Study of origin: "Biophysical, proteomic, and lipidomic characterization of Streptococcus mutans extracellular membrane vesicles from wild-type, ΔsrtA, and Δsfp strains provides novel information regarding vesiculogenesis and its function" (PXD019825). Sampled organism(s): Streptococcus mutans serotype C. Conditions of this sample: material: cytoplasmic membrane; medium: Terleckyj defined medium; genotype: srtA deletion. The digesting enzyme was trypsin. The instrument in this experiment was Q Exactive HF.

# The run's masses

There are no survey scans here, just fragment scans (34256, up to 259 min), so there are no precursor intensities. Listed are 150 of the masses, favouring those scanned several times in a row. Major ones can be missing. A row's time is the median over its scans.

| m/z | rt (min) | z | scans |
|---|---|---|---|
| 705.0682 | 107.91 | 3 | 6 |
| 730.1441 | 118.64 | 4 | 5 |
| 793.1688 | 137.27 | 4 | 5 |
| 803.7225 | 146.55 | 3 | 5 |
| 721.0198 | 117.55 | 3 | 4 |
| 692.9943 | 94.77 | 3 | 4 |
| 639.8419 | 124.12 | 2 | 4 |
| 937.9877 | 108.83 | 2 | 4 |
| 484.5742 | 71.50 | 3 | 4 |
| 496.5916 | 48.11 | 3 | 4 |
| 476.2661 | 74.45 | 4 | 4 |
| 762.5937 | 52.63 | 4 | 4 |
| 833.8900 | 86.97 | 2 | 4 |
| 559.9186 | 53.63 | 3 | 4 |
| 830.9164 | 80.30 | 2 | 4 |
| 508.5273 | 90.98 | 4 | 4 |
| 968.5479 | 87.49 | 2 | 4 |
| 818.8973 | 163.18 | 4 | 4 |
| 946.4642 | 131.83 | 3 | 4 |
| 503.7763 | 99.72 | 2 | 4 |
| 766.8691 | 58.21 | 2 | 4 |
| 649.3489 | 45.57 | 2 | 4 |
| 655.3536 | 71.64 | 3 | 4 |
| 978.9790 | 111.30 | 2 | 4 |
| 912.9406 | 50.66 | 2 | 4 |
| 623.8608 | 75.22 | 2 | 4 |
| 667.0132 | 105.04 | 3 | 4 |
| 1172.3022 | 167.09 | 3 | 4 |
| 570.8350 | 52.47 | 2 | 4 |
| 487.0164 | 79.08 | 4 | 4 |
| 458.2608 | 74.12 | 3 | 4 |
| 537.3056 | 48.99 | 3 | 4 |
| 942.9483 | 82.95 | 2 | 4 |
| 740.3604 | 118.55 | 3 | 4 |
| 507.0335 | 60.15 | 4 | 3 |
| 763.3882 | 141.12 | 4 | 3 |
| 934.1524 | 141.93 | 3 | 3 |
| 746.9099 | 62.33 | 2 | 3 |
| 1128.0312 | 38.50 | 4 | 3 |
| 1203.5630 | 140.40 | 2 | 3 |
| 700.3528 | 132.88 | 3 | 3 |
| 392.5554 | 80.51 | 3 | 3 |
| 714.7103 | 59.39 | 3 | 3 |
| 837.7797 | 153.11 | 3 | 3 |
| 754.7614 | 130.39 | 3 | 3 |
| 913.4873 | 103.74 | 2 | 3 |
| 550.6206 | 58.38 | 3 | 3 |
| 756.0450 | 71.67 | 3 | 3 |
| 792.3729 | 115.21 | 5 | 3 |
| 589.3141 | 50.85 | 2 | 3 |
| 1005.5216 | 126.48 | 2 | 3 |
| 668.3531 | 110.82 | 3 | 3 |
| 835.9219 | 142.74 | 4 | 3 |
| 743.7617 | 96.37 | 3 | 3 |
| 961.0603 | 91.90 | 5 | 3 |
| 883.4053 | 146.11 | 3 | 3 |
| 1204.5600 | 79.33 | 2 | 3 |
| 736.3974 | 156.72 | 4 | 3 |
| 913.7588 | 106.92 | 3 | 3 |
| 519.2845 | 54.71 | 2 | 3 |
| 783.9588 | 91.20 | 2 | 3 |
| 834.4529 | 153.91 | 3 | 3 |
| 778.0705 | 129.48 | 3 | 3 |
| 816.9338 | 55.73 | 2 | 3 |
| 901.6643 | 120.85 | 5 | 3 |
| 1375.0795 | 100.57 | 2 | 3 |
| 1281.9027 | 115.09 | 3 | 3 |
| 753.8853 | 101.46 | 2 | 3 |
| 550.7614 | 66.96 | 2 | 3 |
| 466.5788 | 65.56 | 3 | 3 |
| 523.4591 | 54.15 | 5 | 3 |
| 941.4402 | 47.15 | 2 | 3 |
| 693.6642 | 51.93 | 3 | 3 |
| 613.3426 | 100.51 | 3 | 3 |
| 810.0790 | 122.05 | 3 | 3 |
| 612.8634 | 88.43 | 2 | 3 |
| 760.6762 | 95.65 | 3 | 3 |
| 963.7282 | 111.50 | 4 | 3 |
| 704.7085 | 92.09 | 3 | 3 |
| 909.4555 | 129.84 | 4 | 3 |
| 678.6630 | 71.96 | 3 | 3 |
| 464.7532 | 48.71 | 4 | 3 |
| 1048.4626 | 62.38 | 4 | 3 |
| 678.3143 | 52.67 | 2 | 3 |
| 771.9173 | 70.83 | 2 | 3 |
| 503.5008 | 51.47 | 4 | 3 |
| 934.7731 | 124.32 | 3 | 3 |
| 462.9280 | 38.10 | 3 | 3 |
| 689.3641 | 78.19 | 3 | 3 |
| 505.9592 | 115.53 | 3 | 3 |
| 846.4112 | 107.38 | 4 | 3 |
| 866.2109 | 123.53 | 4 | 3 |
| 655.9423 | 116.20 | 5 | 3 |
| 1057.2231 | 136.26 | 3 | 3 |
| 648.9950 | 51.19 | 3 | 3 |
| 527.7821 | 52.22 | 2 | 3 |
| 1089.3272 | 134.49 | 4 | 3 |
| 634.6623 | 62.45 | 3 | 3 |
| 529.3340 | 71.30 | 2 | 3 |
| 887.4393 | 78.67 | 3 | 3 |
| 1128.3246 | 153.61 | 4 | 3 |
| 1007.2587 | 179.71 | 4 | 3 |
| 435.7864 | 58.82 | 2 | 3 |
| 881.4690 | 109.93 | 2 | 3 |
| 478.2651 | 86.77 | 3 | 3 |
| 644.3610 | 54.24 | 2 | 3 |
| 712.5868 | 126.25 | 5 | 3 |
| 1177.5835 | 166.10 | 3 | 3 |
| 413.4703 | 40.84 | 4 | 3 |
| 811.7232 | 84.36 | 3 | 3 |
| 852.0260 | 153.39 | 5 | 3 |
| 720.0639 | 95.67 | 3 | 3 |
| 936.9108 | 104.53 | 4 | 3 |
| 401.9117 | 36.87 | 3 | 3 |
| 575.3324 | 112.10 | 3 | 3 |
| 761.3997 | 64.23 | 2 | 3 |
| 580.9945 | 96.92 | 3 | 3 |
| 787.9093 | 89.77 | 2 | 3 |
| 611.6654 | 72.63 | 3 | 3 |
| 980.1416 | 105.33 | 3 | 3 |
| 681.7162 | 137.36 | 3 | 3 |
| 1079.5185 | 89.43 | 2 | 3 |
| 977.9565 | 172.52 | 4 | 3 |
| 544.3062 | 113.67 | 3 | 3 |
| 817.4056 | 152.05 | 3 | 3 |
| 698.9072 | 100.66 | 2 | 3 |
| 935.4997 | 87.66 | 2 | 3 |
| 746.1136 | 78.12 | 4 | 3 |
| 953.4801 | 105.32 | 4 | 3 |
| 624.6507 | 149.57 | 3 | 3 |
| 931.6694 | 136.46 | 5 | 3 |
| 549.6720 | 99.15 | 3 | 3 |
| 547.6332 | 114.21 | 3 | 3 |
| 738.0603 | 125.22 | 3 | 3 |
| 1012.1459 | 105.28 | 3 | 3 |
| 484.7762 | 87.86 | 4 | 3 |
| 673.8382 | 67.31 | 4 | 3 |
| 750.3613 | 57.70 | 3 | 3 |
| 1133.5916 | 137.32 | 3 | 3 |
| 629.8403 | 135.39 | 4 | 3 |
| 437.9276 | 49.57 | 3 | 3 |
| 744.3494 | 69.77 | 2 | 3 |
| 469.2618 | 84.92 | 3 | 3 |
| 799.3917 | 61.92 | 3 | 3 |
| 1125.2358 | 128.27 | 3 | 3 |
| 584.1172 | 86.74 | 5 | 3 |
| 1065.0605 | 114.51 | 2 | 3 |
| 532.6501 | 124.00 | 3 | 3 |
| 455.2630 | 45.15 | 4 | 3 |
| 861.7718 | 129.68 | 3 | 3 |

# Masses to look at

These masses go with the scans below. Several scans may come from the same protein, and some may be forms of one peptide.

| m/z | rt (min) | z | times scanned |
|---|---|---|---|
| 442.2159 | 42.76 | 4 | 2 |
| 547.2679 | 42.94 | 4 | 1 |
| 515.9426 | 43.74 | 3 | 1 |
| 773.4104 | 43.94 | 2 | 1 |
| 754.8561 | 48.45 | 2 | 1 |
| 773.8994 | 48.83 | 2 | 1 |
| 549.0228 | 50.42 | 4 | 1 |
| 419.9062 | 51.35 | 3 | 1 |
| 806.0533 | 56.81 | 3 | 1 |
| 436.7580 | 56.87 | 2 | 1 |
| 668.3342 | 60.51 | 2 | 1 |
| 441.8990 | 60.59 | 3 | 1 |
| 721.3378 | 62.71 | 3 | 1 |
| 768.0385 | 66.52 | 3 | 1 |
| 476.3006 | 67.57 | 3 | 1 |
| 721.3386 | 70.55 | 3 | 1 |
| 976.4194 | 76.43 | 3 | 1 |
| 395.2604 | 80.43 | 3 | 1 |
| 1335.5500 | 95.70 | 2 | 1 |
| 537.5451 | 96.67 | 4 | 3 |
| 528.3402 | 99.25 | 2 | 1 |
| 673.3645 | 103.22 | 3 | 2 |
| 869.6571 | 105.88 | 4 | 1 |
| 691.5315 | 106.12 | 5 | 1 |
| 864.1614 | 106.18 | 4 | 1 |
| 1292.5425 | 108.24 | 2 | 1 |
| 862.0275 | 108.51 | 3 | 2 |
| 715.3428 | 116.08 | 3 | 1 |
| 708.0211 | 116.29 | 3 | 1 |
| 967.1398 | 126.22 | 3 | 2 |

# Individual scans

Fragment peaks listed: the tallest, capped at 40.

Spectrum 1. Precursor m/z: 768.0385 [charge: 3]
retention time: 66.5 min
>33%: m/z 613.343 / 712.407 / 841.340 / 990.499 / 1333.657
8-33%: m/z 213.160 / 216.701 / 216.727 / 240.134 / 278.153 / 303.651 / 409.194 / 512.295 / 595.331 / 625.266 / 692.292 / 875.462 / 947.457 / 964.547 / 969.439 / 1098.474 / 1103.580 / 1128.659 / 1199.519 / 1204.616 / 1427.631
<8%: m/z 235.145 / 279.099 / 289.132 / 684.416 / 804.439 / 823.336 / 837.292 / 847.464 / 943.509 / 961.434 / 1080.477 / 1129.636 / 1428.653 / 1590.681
Ions assigned: 278.15 y2+; 279.10 internal YD; 409.19 y3+; 512.30 b5+; 595.33 b6-H2O+; 613.34 b6+; 625.27 y5+; 684.42 a7+; 712.41 b7+; 823.34 y7-H2O+; 841.34 y7+; 875.46 b8+; 947.46 b17++; 969.44 y8+; 990.50 b9+; 1080.48 y9-H2O+; 1098.47 y9+; 1103.58 b10+; 1199.52 y10+; 1204.62 b11+; 1333.66 b12+; 1427.63 y12+; 1590.68 y13+
Match: RAGINTVYDLTEKSESEMMK (prob. 0.99)
From: DNA-directed RNA polymerase subunit alpha (rpoA, Q8DS36)

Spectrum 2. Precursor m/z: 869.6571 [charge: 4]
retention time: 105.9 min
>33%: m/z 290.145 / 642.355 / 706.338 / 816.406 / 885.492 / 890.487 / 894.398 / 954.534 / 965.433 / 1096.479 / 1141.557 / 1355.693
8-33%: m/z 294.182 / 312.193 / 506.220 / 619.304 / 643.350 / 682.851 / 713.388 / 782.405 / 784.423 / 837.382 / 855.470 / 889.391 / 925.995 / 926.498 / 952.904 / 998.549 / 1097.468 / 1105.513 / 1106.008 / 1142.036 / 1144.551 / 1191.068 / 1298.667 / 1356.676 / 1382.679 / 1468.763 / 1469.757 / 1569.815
Ions assigned: 290.15 y2+; 506.22 y4+; 619.30 y5+; 706.34 y6+; 837.38 y7+; 894.40 y8+; 952.90 y18++; 965.43 y9+; 1096.48 y10+; 1105.51 b21++; 1106.01 b21++ isotope; 1144.55 b11+
Match: IKTENPGFDAALNTVQSSQADAVMAGMSITDDR with a sodium ion in place of a proton (+21.982 Da); the site is not settled (prob. 0.40)
From: ABC transporter substrate-binding protein/permease (IGS65_004085, A0AAX1K5A2), if the peptide is right

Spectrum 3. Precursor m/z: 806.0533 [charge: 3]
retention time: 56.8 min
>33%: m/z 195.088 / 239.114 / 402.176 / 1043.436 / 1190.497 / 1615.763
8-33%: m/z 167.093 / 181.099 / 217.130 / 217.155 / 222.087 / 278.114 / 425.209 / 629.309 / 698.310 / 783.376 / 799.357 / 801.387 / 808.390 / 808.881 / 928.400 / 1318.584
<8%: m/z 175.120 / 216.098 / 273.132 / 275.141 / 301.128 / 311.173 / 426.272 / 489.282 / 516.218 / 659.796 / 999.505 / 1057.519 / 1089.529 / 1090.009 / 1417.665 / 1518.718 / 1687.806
Ions assigned: 175.12 y1+; 239.11 b2+; 273.13 internal HY-CO; 278.11 internal YN; 301.13 internal HY; 402.18 b3+; 425.21 y3+; 426.27 internal PTVK; 516.22 b4+; 629.31 b5+; 659.80 y11++; 698.31 y6+; 783.38 b7-H2O+; 799.36 y7+; 801.39 b7+; 808.39 y14++; 928.40 y8+; 999.51 b9+; 1043.44 y9+; 1089.53 y19++; 1190.50 y10+; 1318.58 y11+; 1417.67 y12+; 1518.72 y13+; 1615.76 y14+
Match: THYNLTAPTVKFDETTGDYSR (prob. 0.99)
From: Large ribosomal subunit protein bL32 (rpmF, Q8DRV7)

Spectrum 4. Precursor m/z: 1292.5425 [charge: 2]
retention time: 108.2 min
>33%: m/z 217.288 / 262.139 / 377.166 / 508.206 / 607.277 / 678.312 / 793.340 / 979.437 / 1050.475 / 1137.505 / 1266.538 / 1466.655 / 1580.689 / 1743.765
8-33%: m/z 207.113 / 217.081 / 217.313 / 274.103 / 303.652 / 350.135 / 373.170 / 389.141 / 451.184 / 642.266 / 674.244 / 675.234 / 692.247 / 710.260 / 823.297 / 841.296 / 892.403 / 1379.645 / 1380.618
Ions assigned: 207.11 a2+; 217.08 internal DT; 262.14 y2+; 274.10 internal DTG; 350.14 b3+; 373.17 internal ASVD; 377.17 y3+; 451.18 b4+; 508.21 b5+; 607.28 y5+; 678.31 y6+; 692.25 b7-H2O+; 710.26 b7+; 793.34 y7+; 823.30 b8-H2O+; 841.30 b8+; 892.40 y8+; 979.44 y9+; 1050.48 y10+; 1137.51 y11+; 1266.54 y12+; 1379.65 y13+; 1466.66 y14+; 1580.69 y15+; 1743.77 y16+
Match: SFDTGDSMYNSLESASVDAVMDDK (prob. 0.99)
From: ABC transporter substrate-binding protein/permease (IGS65_004085, A0AAX1K5A2)

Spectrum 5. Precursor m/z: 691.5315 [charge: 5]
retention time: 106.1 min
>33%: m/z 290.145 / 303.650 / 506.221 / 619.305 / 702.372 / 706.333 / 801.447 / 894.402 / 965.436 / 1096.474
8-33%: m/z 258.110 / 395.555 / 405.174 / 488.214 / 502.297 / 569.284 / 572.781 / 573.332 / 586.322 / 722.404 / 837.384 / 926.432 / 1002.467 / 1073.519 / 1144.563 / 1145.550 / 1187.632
Ions assigned: 258.11 internal DAA; 290.15 y2+; 405.17 y3+; 488.21 y4-H2O+; 506.22 y4+; 569.28 b5-NH3+; 572.78 b11++; 586.32 b5+; 619.31 y5+; 706.33 y6+; 837.38 y7+; 894.40 y8+; 965.44 y9+; 1073.52 b10+; 1096.47 y10+; 1144.56 b11+
Match: IKTENPGFDAALNTVQSSQADAVMAGMSITDDR (prob. 0.90)
From: ABC transporter substrate-binding protein/permease (IGS65_004085, A0AAX1K5A2)

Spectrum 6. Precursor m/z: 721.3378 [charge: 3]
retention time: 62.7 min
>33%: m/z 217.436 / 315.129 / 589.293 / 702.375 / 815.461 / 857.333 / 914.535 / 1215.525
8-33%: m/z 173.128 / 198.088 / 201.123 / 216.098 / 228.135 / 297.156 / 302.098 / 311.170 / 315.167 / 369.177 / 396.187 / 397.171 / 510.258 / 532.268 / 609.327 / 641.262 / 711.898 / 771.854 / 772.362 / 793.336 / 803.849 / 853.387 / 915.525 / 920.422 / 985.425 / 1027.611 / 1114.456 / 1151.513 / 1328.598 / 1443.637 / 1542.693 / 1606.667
Ions assigned: 297.16 internal NTV-H2O; 315.17 internal NTV; 641.26 y5+; 771.85 y13-CH4SO++; 772.36 y13-CH4SO++ isotope; 793.34 y7-CH4SO+; 803.85 y13++; 853.39 y14++; 857.33 y7+; 985.43 y8+; 1114.46 y9+; 1151.51 y10-CH4SO+; 1215.53 y10+; 1328.60 y11+; 1443.64 y12+; 1542.69 y13-CH4SO+; 1606.67 y13+
Match: AGINTVYDLTEKSESEM(ox)MK (prob. 0.60) or AGINTVYDLTEKSESEMM(ox)K (prob. 0.40)
Positional isomers that this scan does not fully resolve.
From: DNA-directed RNA polymerase subunit alpha (rpoA, Q8DS36)
Likely interfering peptide: QGEVLVIIGPSGSGK (2+), giving 315.13 b3+; 532.27 y6+; 589.29 y7+; 702.38 y8+; 815.46 y9+; 1027.61 y11+

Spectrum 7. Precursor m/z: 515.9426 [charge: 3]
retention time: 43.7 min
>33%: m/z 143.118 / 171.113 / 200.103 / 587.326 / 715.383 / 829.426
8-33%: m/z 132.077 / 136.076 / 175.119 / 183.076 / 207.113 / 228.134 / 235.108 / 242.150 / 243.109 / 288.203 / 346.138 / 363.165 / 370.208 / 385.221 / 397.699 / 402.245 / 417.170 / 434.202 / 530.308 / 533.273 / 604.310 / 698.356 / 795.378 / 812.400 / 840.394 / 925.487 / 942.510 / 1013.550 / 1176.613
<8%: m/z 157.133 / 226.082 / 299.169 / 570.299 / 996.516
Ions assigned: 136.08 immonium Y; 143.12 a2+; 171.11 b2+; 175.12 y1+; 200.10 internal AQ; 207.11 internal YA-CO; 228.13 internal IN; 235.11 internal YA; 242.15 b3+; 243.11 internal NQ; 288.20 y2+; 299.17 internal VAQ; 363.17 internal AQY; 370.21 b4+; 385.22 y3-NH3+; 402.25 y3+; 434.20 internal AQYA; 530.31 y4+; 533.27 b5+; 570.30 y5-NH3+; 587.33 y5+; 604.31 b6+; 698.36 y6-NH3+; 715.38 y6+; 812.40 y7-NH3+; 829.43 y7+; 925.49 y8-NH3+; 942.51 y8+; 996.52 y9-NH3+; 1013.55 y9+; 1176.61 y10+
Match: AVAQYAINQGQNLR (prob. 0.99)
From: ABC transporter substrate-binding protein/permease (IGS65_004085, A0AAX1K5A2)

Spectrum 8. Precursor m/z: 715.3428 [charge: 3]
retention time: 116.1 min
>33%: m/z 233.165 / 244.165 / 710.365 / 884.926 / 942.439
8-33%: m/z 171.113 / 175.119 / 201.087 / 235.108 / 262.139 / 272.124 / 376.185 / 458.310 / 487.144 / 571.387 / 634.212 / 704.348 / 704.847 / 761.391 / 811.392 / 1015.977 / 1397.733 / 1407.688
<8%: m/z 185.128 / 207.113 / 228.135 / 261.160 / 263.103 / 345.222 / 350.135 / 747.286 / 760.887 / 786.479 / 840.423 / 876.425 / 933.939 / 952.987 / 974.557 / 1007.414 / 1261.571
Ions assigned: 171.11 internal AV; 175.12 y1+; 185.13 internal LA; 207.11 internal FS-CO; 233.17 a2+; 235.11 internal FS; 261.16 b2+; 263.10 internal FD; 345.22 y3+; 350.14 internal DFS; 376.19 b3+; 458.31 y4+; 487.14 internal DFSD(na); 571.39 y5+; 747.29 b6+; 786.48 y7+; 811.39 y14++; 876.43 y15-NH3++; 884.93 y15++; 933.94 y16-NH3++; 942.44 y16++; 974.56 y9+; 1007.41 b8+; 1015.98 y17++; 1397.73 y12+
Match: IFDFSDPYYTSNTLLAVR plus a sodium ion in place of a proton (+21.982 Da), site not determined (prob. 0.90)
From: ABC transporter substrate-binding protein/permease (IGS65_004085, A0AAX1K5A2)

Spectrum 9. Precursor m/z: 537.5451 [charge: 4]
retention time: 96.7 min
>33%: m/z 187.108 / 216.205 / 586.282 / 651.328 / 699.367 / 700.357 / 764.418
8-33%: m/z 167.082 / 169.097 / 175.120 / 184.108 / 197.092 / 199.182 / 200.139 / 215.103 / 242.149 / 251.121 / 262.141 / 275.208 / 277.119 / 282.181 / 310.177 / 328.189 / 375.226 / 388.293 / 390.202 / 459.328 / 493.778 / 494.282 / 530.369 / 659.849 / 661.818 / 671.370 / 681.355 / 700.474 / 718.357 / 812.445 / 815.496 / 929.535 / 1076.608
Ions assigned: 169.10 b2-NH3+; 242.15 internal IQ; 275.21 y2+; 388.29 y3+; 459.33 y4+; 530.37 y5+; 586.28 b6+; 659.85 y12-NH3++; 671.37 a7+; 681.36 b7-H2O+; 699.37 b7+; 700.47 y7+; 812.45 b8+; 815.50 y8+; 929.54 y9+; 1076.61 y10+
Match: KGSSPELIQMFNN(deam)GLAALKK (prob. 0.98)
From: ABC transporter substrate-binding protein/permease (IGS65_004085, A0AAX1K5A2)

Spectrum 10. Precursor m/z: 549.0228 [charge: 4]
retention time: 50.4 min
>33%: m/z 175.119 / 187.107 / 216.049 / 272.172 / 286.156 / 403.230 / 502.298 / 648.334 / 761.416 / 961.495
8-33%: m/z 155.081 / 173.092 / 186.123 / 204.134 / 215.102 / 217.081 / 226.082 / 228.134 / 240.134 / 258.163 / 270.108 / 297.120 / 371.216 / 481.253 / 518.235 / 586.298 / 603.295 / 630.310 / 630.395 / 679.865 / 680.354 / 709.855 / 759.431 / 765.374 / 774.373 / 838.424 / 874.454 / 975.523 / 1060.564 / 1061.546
Ions assigned: 155.08 b2-H2O+; 173.09 b2+; 175.12 y1+; 187.11 internal VS; 215.10 internal DV; 217.08 internal TD; 228.13 internal QV; 270.11 b3-H2O+; 371.22 y6-H2O++; 403.23 y3+; 481.25 y8++; 502.30 y4+; 518.24 b5+; 586.30 y10-NH3++; 630.40 y5+; 709.86 y12++; 759.43 y6+; 765.37 y13-H2O++; 774.37 y13++; 838.42 y14++; 874.45 y7+; 961.50 y8+; 1060.56 y9+
Match: ATDVMKETEQVSDEKVLDR (prob. 0.99)
From: DNA-directed RNA polymerase subunit alpha (rpoA, Q8DS36)

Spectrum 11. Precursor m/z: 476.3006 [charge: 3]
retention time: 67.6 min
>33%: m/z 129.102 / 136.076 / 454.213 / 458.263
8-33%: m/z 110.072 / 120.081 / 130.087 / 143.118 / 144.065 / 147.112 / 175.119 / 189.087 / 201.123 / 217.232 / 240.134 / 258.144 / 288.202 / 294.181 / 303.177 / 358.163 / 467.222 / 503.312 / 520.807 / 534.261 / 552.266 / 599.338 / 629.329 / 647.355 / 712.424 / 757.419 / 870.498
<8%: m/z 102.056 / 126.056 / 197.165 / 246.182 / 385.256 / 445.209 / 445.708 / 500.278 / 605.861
Ions assigned: 102.06 immonium E; 129.10 y1-H2O+; 130.09 y1-NH3+; 147.11 y1+; 503.31 y4+; 712.42 b6+
Match: KLLLEDLVLKDK (prob. 0.90)
From: Manganese transport regulator (IGS65_008620, A0AAX1K1T3)

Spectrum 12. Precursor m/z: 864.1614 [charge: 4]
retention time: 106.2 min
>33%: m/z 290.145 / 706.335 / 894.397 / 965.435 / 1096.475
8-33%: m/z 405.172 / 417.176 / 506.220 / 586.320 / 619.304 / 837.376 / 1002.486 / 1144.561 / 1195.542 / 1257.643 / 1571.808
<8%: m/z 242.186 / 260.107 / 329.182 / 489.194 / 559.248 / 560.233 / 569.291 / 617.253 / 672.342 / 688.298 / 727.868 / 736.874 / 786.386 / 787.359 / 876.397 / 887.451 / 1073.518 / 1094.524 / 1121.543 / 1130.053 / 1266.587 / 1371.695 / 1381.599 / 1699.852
Same neutral mass as scan 5, in a different charge state and at about the same time. The peaks in common include that scan's y3+, y4+, y5+, y6+, y7+, y8+, y9+ and y10+.
Ions assigned: 242.19 b2+; 260.11 internal MAG; 290.15 y2+; 329.18 internal LNT; 405.17 y3+; 417.18 internal PGFD; 489.19 y4-NH3+; 506.22 y4+; 559.25 internal PGFDAA; 569.29 b5-NH3+; 586.32 b5+; 619.30 y5+; 706.34 y6+; 727.87 b14-H2O++; 736.87 b14++; 837.38 y7+; 894.40 y8+; 965.44 y9+; 1002.49 b9+; 1073.52 b10+; 1094.52 b21++; 1096.48 y10+; 1121.54 b22-NH3++; 1130.05 b22++; 1144.56 b11+; 1195.54 y11+; 1257.64 b12+; 1266.59 y12+; 1371.70 b13+; 1381.60 y13+; 1571.81 b15+; 1699.85 b16+
Match: IKTENPGFDAALNTVQSSQADAVMAGMSITDDR (prob. 0.99)
From: ABC transporter substrate-binding protein/permease (IGS65_004085, A0AAX1K5A2)

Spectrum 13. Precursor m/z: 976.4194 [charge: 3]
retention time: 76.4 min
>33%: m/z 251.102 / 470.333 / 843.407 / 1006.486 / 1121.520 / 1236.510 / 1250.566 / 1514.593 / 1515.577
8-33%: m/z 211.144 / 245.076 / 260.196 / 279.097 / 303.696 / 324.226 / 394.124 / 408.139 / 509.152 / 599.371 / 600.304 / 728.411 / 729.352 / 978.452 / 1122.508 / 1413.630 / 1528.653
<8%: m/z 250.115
Ions assigned: 211.14 internal PI; 245.08 internal ED; 251.10 internal YD-CO; 260.20 y2+; 279.10 internal YD; 324.23 internal PII; 394.12 internal YDD; 408.14 internal DYE; 470.33 y4+; 599.37 y5+; 600.30 b5+; 728.41 y6+; 729.35 b6+; 1006.49 y8+; 1121.52 y9+; 1236.51 b10+; 1250.57 y10+; 1413.63 y11+; 1514.59 b12+; 1528.65 y12+
Match: TRDLNENYDDYDYEDYDEEPIIK (prob. 0.99)
From: Cell wall synthase accessory phosphoprotein MacP (macP, A0AAX1K373)

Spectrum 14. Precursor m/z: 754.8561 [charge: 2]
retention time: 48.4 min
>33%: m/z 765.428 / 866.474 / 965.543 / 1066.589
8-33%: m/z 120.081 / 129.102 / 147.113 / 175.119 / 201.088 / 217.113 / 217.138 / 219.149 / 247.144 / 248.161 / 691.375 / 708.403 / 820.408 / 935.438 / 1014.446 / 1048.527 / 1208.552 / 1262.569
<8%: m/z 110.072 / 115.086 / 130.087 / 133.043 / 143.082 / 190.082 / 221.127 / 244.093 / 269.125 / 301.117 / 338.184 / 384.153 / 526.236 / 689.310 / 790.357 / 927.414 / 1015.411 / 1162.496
Ions assigned: 110.07 immonium H; 120.08 immonium F; 129.10 y1-H2O+; 130.09 y1-NH3+; 147.11 y1+; 219.15 a2+; 247.14 b2+; 248.16 y2+; 689.31 y5+; 790.36 y6+; 820.41 b7+; 927.41 y7+; 1014.45 y8+; 1262.57 y10+
Match: VFTFSHTYYDTK (prob. 0.99)
From: ABC transporter substrate-binding protein/permease (IGS65_004085, A0AAX1K5A2)

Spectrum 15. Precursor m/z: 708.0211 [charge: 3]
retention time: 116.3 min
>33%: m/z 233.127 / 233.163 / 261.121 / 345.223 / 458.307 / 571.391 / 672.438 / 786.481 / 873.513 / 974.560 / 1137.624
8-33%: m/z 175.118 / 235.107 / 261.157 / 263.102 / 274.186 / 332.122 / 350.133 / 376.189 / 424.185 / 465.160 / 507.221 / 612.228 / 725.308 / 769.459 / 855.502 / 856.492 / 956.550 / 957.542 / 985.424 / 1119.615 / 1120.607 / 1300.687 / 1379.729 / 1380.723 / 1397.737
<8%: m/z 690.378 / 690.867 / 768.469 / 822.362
Relative to scan 8, this peptide measures about 21.97 Da lighter. The peaks in common include scan 8's b3+, y1+, y3+, y4+, y5+, y7+, y9+ and y12+. Shifted by that mass: that scan's b6+ to 725.31.
Ions assigned: 175.12 y1+; 233.13 internal PY-CO; 233.16 a2+; 235.11 internal FS; 261.12 internal PY; 261.16 b2+; 263.10 internal FD; 274.19 y2+; 332.12 internal DFS-H2O; 345.22 y3+; 350.13 internal DFS; 376.19 b3+; 424.19 internal PYY; 458.31 y4+; 465.16 internal DFSD; 571.39 y5+; 672.44 y6+; 725.31 b6+; 768.47 y7-H2O+; 769.46 y7-NH3+; 786.48 y7+; 822.36 b7+; 855.50 y8-H2O+; 856.49 y8-NH3+; 873.51 y8+; 956.55 y9-H2O+; 957.54 y9-NH3+; 974.56 y9+; 985.42 b8+; 1119.62 y10-H2O+; 1137.62 y10+; 1300.69 y11+; 1379.73 y12-H2O+; 1380.72 y12-NH3+; 1397.74 y12+
Match: IFDFSDPYYTSNTLLAVR (prob. 0.99)
From: ABC transporter substrate-binding protein/permease (IGS65_004085, A0AAX1K5A2)

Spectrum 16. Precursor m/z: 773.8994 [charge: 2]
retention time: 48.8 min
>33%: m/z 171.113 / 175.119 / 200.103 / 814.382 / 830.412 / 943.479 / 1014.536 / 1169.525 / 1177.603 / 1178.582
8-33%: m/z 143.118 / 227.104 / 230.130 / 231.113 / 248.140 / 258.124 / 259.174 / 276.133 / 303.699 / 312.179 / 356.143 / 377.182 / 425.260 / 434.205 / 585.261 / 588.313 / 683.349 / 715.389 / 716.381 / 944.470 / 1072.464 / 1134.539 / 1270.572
Ions assigned: 143.12 a2+; 171.11 b2+; 175.12 y1+; 200.10 internal AQ; 434.21 internal AQYA; 715.39 y6+; 830.41 y7+; 1014.54 y9+; 1177.60 y10+
Match: AVAQYAIN(deam)QGQNLR (prob. 0.40) or AVAQYAINQGQ(deam)NLR (prob. 0.40) or AVAQYAINQGQN(deam)LR (prob. 0.15)
Positional isomers that this scan does not fully resolve.
From: ABC transporter substrate-binding protein/permease (IGS65_004085, A0AAX1K5A2)

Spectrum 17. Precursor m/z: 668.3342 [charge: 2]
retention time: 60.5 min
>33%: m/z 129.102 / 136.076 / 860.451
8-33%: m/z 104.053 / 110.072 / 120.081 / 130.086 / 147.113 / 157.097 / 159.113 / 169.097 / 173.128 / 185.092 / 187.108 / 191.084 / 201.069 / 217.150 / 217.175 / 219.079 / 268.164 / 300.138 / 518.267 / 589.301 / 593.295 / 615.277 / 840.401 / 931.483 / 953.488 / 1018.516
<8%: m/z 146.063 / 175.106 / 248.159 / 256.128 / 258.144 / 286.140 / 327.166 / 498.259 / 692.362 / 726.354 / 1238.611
Ions assigned: 104.05 immonium M; 129.10 y1-H2O+; 130.09 y1-NH3+; 147.11 y1+; 159.11 internal SV-CO; 169.10 internal AP; 187.11 internal SV; 191.08 a2+; 201.07 b2-H2O+; 219.08 b2+; 256.13 internal SAP; 258.14 internal VSA; 268.16 internal PAV; 300.14 b3-H2O+; 327.17 internal SAPA; 593.30 y5+; 615.28 internal PAVSEM; 692.36 y6+; 860.45 y8+; 931.48 y9+; 1018.52 y10+
Match: MSVSAPAVSEMVK (prob. 0.99)
From: Manganese transport regulator (IGS65_008620, A0AAX1K1T3)

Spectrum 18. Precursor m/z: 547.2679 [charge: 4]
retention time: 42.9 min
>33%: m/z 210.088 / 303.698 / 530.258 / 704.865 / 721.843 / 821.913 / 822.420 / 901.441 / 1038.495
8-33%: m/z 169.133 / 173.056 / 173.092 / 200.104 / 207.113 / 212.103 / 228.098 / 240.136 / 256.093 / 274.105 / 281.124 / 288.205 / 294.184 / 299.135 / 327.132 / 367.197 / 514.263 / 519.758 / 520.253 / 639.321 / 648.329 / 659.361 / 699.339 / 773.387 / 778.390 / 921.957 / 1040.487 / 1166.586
Ions assigned: 173.06 b2+; 173.09 internal TA; 200.10 internal AQ; 256.09 b3-H2O+; 274.11 b3+; 327.13 b4-H2O+; 367.20 y3+; 519.76 y8++; 530.26 y4+; 639.32 y10-H2O++; 648.33 y10++; 704.87 y11++; 773.39 y6+; 778.39 y12++; 821.91 y13++; 822.42 y13++ isotope; 901.44 y7+; 1038.50 y8+; 1166.59 y9+
Match: N(deam)GTAAQSFLEKHQDKYGYK (prob. 0.90)
From: ABC transporter substrate-binding protein/permease (IGS65_004085, A0AAX1K5A2)

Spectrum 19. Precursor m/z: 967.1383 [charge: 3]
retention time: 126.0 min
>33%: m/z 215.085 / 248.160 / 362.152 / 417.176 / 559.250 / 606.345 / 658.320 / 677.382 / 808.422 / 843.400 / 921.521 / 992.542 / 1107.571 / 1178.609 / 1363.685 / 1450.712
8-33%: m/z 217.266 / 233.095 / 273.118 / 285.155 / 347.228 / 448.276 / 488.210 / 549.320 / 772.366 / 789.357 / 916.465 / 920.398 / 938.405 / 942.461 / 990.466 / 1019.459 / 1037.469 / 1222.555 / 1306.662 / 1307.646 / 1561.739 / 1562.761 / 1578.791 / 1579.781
Ions assigned: 215.09 b2-H2O+; 233.10 b2+; 248.16 y2+; 273.12 internal QSG; 285.16 internal AVN; 347.23 y3+; 362.15 b3-H2O+; 417.18 internal PGFD; 448.28 y4+; 488.21 internal PGFDA; 549.32 y5+; 559.25 internal PGFDAA; 606.35 y6+; 677.38 y7+; 808.42 y8+; 920.40 b9-H2O+; 938.41 b9+; 992.54 y10+; 1019.46 b10-H2O+; 1037.47 b10+; 1107.57 y11+; 1178.61 y12+; 1222.56 b12+; 1306.66 y13+; 1363.69 y14+; 1450.71 y15+; 1561.74 y16-NH3+
Match: MTFPGFDAAVNAVQSGQADALMAGTTVTK (prob. 0.99)
From: ABC transporter substrate-binding protein/permease (IGS65_004085, A0AAX1K5A2)

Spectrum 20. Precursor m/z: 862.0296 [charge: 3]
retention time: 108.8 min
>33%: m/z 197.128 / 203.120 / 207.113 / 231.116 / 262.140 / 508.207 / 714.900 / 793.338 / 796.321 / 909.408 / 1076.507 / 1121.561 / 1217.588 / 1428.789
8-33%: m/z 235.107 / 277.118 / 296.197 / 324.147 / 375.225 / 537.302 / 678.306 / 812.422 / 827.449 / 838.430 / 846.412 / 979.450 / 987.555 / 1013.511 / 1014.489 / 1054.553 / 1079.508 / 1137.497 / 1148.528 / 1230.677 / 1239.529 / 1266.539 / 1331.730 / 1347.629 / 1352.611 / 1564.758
The same neutral mass as scan 4, at another charge. Shared peaks include scan 4's b5+, y2+, y6+, y7+, y9+, y11+ and y12+.
Ions assigned: 207.11 a2+; 235.11 b2+; 262.14 y2+; 508.21 b5+; 678.31 y6+; 793.34 y7+; 979.45 y9+; 1137.50 y11+; 1266.54 y12+
Match: SFDTGDSMYNSLESASVDAVMDDK (prob. 0.90)
From: ABC transporter substrate-binding protein/permease (IGS65_004085, A0AAX1K5A2)
Likely interfering peptide: HWDEDILLGC(cam)ILPWKAEAYEK (3+), giving 324.15 b2+; 796.32 b6+; 838.43 y7+; 909.41 b7+; 1079.51 b9+; 1121.56 y9+

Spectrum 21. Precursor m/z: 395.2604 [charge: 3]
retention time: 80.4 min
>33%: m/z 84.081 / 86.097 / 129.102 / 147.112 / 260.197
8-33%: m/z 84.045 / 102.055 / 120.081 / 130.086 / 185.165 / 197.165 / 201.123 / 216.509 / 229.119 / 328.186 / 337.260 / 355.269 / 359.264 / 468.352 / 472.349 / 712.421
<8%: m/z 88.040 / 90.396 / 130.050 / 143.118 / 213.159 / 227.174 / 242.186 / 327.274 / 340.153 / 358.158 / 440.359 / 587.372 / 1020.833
Relative to scan 11, the neutral mass is about 243.12 Da lighter. The peaks in common include scan 11's b6+ and y1+. Moved by the same mass: that scan's y4+ to 260.20 (y2+ here).
Ions assigned: 84.05 immonium E-H2O; 84.08 immonium K-NH3; 86.10 immonium L/I; 88.04 immonium D; 102.06 immonium E; 129.10 y1-H2O+; 130.09 y1-NH3+; 147.11 y1+; 185.17 internal LV-CO; 201.12 internal DL-CO; 213.16 internal LV; 227.17 internal LL; 229.12 internal DL; 242.19 b2+; 260.20 y2+; 327.27 a3+; 328.19 internal DLV; 337.26 b3-H2O+; 355.27 b3+; 358.16 internal LED; 359.26 y3+; 440.36 a4+; 468.35 b4+; 472.35 y4+; 587.37 y5+; 712.42 b6+
Match: KLLLEDLVLK (prob. 0.99)
From: Manganese transport regulator (IGS65_008620, A0AAX1K1T3)

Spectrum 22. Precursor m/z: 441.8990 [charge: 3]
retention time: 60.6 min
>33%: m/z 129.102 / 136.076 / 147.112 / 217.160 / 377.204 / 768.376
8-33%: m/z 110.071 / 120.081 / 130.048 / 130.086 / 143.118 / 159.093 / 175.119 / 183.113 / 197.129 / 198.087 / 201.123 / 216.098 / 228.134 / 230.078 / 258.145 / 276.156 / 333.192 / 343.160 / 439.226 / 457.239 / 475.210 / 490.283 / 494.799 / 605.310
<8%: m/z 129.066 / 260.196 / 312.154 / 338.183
Ions assigned: 129.07 b2+; 129.10 y1-H2O+; 130.09 y1-NH3+; 136.08 immonium Y; 147.11 y1+; 183.11 internal TV-H2O; 198.09 internal NT-H2O; 201.12 internal TV; 216.10 internal NT; 228.13 internal IN; 258.15 y2-H2O+; 276.16 y2+; 338.18 b4-H2O+; 377.20 y3+; 439.23 b5-H2O+; 457.24 b5+; 490.28 y4+; 605.31 y5+; 768.38 y6+
Match: AGINTVYDLTEK (prob. 0.99)
From: DNA-directed RNA polymerase subunit alpha (rpoA, Q8DS36)

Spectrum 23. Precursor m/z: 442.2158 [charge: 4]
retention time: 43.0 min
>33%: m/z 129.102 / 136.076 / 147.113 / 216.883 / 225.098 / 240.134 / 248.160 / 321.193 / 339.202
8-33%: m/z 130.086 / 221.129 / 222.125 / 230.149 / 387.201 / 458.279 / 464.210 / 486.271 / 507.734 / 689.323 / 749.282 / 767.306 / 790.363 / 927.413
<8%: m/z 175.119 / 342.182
Compared with scan 14, the neutral mass is about 257.14 Da heavier. Shared peaks include scan 14's y1+, y2+, y5+, y6+ and y7+.
Ions assigned: 129.10 y1-H2O+; 130.09 y1-NH3+; 136.08 immonium Y; 147.11 y1+; 225.10 internal SH; 230.15 a2+; 240.13 b2-H2O+; 248.16 y2+; 339.20 b3-H2O+; 464.21 y7++; 486.27 b4-H2O+; 507.73 y8++; 689.32 y5+; 790.36 y6+; 927.41 y7+
Match: EKVFTFSHTYYDTK (prob. 0.90)
From: ABC transporter substrate-binding protein/permease (IGS65_004085, A0AAX1K5A2)

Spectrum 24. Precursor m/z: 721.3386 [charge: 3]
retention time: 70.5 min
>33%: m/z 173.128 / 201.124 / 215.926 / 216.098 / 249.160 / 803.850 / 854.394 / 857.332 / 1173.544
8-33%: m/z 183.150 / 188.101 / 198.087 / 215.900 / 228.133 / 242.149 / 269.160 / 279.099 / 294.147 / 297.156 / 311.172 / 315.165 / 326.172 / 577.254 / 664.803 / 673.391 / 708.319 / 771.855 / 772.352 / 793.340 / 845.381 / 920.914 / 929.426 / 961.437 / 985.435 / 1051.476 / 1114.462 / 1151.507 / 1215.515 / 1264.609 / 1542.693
Against scan 22, this peptide measures about 838.32 Da heavier. Shifted by that mass: scan 22's y1+ to 985.44 (y8+ here), y2+ to 1114.46 (y9+ here), y3+ to 1215.52 (y10+ here).
Ions assigned: 242.15 b3+; 294.15 y2+; 297.16 internal NTV-H2O; 315.17 internal NTV; 664.80 y11++; 793.34 y7-CH4SO+; 803.85 y13++; 857.33 y7+; 985.44 y8+; 1114.46 y9+; 1215.52 y10+; 1264.61 y11-CH4SO+; 1542.69 y13-CH4SO+
Match: AGINTVYDLTEKSESEMM(ox)K (prob. 0.80) or AGINTVYDLTEKSESEM(ox)MK (prob. 0.10)
Positional isomers that this scan does not fully resolve.
From: DNA-directed RNA polymerase subunit alpha (rpoA, Q8DS36)

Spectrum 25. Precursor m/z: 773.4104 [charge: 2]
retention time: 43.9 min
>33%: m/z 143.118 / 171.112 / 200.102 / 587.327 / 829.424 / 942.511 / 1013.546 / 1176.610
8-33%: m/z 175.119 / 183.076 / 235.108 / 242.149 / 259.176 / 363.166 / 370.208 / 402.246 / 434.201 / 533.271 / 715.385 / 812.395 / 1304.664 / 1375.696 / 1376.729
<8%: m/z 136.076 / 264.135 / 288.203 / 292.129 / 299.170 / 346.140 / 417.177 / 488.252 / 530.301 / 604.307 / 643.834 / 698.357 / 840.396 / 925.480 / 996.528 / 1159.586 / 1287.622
Same neutral mass as scan 7, in a different charge state and at about the same time. Recurring here: that scan's y3+, y4+, y5+, y6+, y7+, y8+, y9+ and y10+.
Ions assigned: 136.08 immonium Y; 143.12 a2+; 171.11 b2+; 175.12 y1+; 200.10 internal AQ; 235.11 internal YA; 242.15 b3+; 264.14 internal QY-CO; 288.20 y2+; 292.13 internal QY; 299.17 internal VAQ; 363.17 internal AQY; 370.21 b4+; 402.25 y3+; 434.20 internal AQYA; 530.30 y4+; 533.27 b5+; 587.33 y5+; 604.31 b6+; 698.36 y6-NH3+; 715.39 y6+; 812.40 y7-NH3+; 829.42 y7+; 925.48 y8-NH3+; 942.51 y8+; 996.53 y9-NH3+; 1013.55 y9+; 1159.59 y10-NH3+; 1176.61 y10+; 1304.66 y11+; 1375.70 y12+
Match: AVAQYAINQGQNLR (prob. 0.99)
From: ABC transporter substrate-binding protein/permease (IGS65_004085, A0AAX1K5A2)

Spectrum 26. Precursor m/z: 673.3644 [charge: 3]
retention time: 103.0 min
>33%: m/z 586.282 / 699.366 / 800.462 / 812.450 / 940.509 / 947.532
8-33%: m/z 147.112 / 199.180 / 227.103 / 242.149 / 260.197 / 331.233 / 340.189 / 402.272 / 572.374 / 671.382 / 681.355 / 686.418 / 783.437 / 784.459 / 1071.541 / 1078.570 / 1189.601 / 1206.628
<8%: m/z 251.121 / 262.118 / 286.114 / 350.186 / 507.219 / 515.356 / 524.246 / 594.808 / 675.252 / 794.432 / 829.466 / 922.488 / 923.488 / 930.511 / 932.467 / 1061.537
Against scan 9, the neutral mass is about 129.08 Da lighter. Shared peaks include that scan's b6+, b7+ and b8+. Shifted by that mass: that scan's y8+ to 686.42 (y7+ here), y9+ to 800.46 (y8+ here), y10+ to 947.53 (y9+ here).
Ions assigned: 147.11 y1+; 227.10 internal PE; 242.15 internal IQ; 260.20 y2+; 262.12 internal FN; 286.11 internal NNG; 331.23 y3+; 340.19 internal PEL; 350.19 b7++; 402.27 y4+; 515.36 y5+; 572.37 y6+; 586.28 b6+; 681.36 b7-H2O+; 686.42 y7+; 699.37 b7+; 783.44 y8-NH3+; 784.46 a8+; 794.43 b8-H2O+; 800.46 y8+; 812.45 b8+; 923.49 b9-NH3+; 930.51 y9-NH3+; 940.51 b9+; 947.53 y9+; 1061.54 y10-NH3+; 1071.54 b10+; 1078.57 y10+; 1189.60 y11-NH3+; 1206.63 y11+
Match: KGSSPELIQMFNNGLAALK (prob. 0.99)
From: ABC transporter substrate-binding protein/permease (IGS65_004085, A0AAX1K5A2)

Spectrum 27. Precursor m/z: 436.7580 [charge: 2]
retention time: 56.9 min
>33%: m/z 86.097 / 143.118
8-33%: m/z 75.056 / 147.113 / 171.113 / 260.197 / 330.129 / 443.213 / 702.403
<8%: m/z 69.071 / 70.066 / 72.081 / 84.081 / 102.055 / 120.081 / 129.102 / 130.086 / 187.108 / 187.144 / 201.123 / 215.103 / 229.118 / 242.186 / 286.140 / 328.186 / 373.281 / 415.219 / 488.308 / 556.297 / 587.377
Ions assigned: 72.08 immonium V; 84.08 immonium K-NH3; 86.10 immonium L/I; 129.10 y1-H2O+; 130.09 y1-NH3+; 143.12 a2+; 147.11 y1+; 171.11 b2+; 187.11 internal DV-CO; 201.12 internal ID-CO; 215.10 internal DV; 229.12 internal ID; 242.19 y2-H2O+; 260.20 y2+; 286.14 b3+; 328.19 internal IDV; 330.13 internal DVD; 373.28 y3+; 443.21 internal IDVD; 488.31 y4+; 587.38 y5+; 702.40 y6+
Match: GIDVDIIK (prob. 0.99)
From: ABC transporter substrate-binding protein/permease (IGS65_004085, A0AAX1K5A2)

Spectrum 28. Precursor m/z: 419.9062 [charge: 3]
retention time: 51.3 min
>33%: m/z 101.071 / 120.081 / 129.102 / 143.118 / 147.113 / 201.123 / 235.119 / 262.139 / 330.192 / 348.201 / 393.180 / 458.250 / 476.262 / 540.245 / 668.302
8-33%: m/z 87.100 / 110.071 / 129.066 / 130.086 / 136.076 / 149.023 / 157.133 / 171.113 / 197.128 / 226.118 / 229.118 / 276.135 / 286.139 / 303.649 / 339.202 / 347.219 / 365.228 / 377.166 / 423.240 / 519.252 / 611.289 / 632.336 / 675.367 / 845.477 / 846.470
Ions assigned: 129.10 y1-H2O+; 130.09 y1-NH3+; 147.11 y1+; 157.13 a2+; 262.14 y2+; 286.14 internal DLG; 377.17 y3+; 423.24 y8++; 675.37 y6+; 845.48 y8+
Match: LADLGLGLKN(deam)DK (prob. 0.90)
From: DNA-directed RNA polymerase subunit alpha (rpoA, Q8DS36)

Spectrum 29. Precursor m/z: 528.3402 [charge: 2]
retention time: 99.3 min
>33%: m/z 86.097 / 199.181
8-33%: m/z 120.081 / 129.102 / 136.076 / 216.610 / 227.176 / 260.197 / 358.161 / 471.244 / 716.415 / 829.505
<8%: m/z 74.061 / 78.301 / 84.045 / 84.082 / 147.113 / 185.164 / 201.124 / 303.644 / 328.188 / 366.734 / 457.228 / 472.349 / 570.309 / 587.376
Against scan 21, this peptide measures about 128.09 Da lighter. Recurring here: that scan's y1+, y2+, y4+ and y5+. Moved by the same mass: that scan's b3+ to 227.18 (b2+ here).
Ions assigned: 84.05 immonium E-H2O; 84.08 immonium K-NH3; 86.10 immonium L/I; 129.10 y1-H2O+; 147.11 y1+; 199.18 a2+; 227.18 b2+; 260.20 y2+; 328.19 internal DLV; 358.16 internal LED; 457.23 internal EDLV; 471.24 internal LLED; 472.35 y4+; 587.38 y5+; 716.42 y6+; 829.51 y7+
Match: LLLEDLVLK (prob. 0.99)
From: Manganese transport regulator (IGS65_008620, A0AAX1K1T3)

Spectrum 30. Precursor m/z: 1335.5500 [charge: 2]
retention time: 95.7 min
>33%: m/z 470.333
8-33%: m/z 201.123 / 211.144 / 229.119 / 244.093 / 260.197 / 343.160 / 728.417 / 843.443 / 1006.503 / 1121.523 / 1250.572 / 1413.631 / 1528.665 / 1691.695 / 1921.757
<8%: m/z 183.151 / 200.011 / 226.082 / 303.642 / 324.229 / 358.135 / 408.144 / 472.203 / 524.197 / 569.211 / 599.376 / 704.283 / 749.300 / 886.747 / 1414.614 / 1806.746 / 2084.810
Compared with scan 13, the neutral mass is about 257.15 Da lighter. The peaks in common include scan 13's y4+, y5+, y6+, y8+, y9+, y10+, y11+ and y12+. Moved by the same mass: that scan's b5+ to 343.16 (b3+ here), b6+ to 472.20 (b4+ here).
Ions assigned: 183.15 internal PI-CO; 201.12 a2+; 211.14 internal PI; 226.08 internal NE-H2O; 229.12 b2+; 244.09 internal NE; 260.20 y2+; 324.23 internal PII; 343.16 b3+; 358.14 internal NEN; 470.33 y4+; 472.20 b4+; 569.21 b5-NH3+; 599.38 y5+; 728.42 y6+; 749.30 b6+; 843.44 y7+; 1006.50 y8+; 1121.52 y9+; 1250.57 y10+; 1413.63 y11+; 1528.67 y12+; 1806.75 y14+; 1921.76 y15+; 2084.81 y16+
Match: DLNENYDDYDYEDYDEEPIIK (prob. 0.99)
From: Cell wall synthase accessory phosphoprotein MacP (macP, A0AAX1K373)

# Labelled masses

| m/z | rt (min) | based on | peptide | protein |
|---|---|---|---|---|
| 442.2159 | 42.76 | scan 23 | EKVFTFSHTYYDTK | ABC transporter substrate-binding protein/permease (A0AAX1K5A2) |
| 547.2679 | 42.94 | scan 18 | N(deam)GTAAQSFLEKHQDKYGYK | ABC transporter substrate-binding protein/permease (A0AAX1K5A2) |
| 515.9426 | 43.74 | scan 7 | AVAQYAINQGQNLR | ABC transporter substrate-binding protein/permease (A0AAX1K5A2) |
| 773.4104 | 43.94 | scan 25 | AVAQYAINQGQNLR | ABC transporter substrate-binding protein/permease (A0AAX1K5A2) |
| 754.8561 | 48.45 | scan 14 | VFTFSHTYYDTK | ABC transporter substrate-binding protein/permease (A0AAX1K5A2) |
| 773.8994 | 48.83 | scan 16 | AVAQYAIN(deam)QGQNLR (site uncertain) | ABC transporter substrate-binding protein/permease (A0AAX1K5A2) |
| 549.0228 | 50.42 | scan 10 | ATDVMKETEQVSDEKVLDR | rpoA |
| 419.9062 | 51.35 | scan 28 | LADLGLGLKN(deam)DK | rpoA |
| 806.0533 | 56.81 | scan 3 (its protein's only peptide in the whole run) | THYNLTAPTVKFDETTGDYSR | rpmF (rests on one peptide) |
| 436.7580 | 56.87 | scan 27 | GIDVDIIK | ABC transporter substrate-binding protein/permease (A0AAX1K5A2) |
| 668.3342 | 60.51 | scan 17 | MSVSAPAVSEMVK | Manganese transport regulator (A0AAX1K1T3) |
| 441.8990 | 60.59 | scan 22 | AGINTVYDLTEK | rpoA |
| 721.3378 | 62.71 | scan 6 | AGINTVYDLTEKSESEM(ox)MK (site uncertain) | rpoA |
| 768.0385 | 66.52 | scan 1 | RAGINTVYDLTEKSESEMMK | rpoA |
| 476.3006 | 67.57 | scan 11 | KLLLEDLVLKDK | Manganese transport regulator (A0AAX1K1T3) |
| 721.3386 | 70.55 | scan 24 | AGINTVYDLTEKSESEMM(ox)K (site uncertain) | rpoA |
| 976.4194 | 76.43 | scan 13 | TRDLNENYDDYDYEDYDEEPIIK | macP |
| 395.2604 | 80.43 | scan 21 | KLLLEDLVLK | Manganese transport regulator (A0AAX1K1T3) |
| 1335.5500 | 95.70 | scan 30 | DLNENYDDYDYEDYDEEPIIK | macP |
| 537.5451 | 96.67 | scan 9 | KGSSPELIQMFNN(deam)GLAALKK | ABC transporter substrate-binding protein/permease (A0AAX1K5A2) |
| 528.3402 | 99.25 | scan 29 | LLLEDLVLK | Manganese transport regulator (A0AAX1K1T3) |
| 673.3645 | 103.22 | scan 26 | KGSSPELIQMFNNGLAALK | ABC transporter substrate-binding protein/permease (A0AAX1K5A2) |
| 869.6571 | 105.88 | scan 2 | IKTENPGFDAALNTVQSSQADAVMAGMSITDDR, carrying a sodium ion in place of a proton (+21.982 Da) at an undetermined site (only a guess) | ABC transporter substrate-binding protein/permease (A0AAX1K5A2), if the peptide is right |
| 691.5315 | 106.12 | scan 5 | IKTENPGFDAALNTVQSSQADAVMAGMSITDDR | ABC transporter substrate-binding protein/permease (A0AAX1K5A2) |
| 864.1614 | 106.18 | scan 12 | IKTENPGFDAALNTVQSSQADAVMAGMSITDDR | ABC transporter substrate-binding protein/permease (A0AAX1K5A2) |
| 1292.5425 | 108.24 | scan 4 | SFDTGDSMYNSLESASVDAVMDDK | ABC transporter substrate-binding protein/permease (A0AAX1K5A2) |
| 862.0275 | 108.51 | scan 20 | SFDTGDSMYNSLESASVDAVMDDK | ABC transporter substrate-binding protein/permease (A0AAX1K5A2) |
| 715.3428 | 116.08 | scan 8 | IFDFSDPYYTSNTLLAVR plus a sodium ion in place of a proton (+21.982 Da), site not determined | ABC transporter substrate-binding protein/permease (A0AAX1K5A2) |
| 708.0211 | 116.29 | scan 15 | IFDFSDPYYTSNTLLAVR | ABC transporter substrate-binding protein/permease (A0AAX1K5A2) |
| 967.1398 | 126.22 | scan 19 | MTFPGFDAAVNAVQSGQADALMAGTTVTK | ABC transporter substrate-binding protein/permease (A0AAX1K5A2) |

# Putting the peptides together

- Scans 1, 6, 10, 22, 24 and 28: 5 peptides of DNA-directed RNA polymerase subunit alpha (rpoA, Q8DS36). These scans cover residues 231-249, 266-285 and 301-312 of its 312 residues.
- Scans 4, 5, 7, 8, 9, 12, 14, 15, 16, 18, 19, 20, 23, 25, 26 and 27: 11 peptides of ABC transporter substrate-binding protein/permease (IGS65_004085, A0AAX1K5A2). These scans cover residues 50-57, 69-97, 100-113, 139-157, 160-197, 314-346, 349-366 and 461-480 of its 728 residues. Scan 2 may belong here too.
- Scans 11, 17, 21 and 29: 4 peptides of Manganese transport regulator (IGS65_008620, A0AAX1K1T3). These scans cover residues 31-55 of its 217 residues.
- Scans 13 and 30: 2 peptides of Cell wall synthase accessory phosphoprotein MacP (macP, A0AAX1K373). These scans cover residues 48-70 of its 107 residues.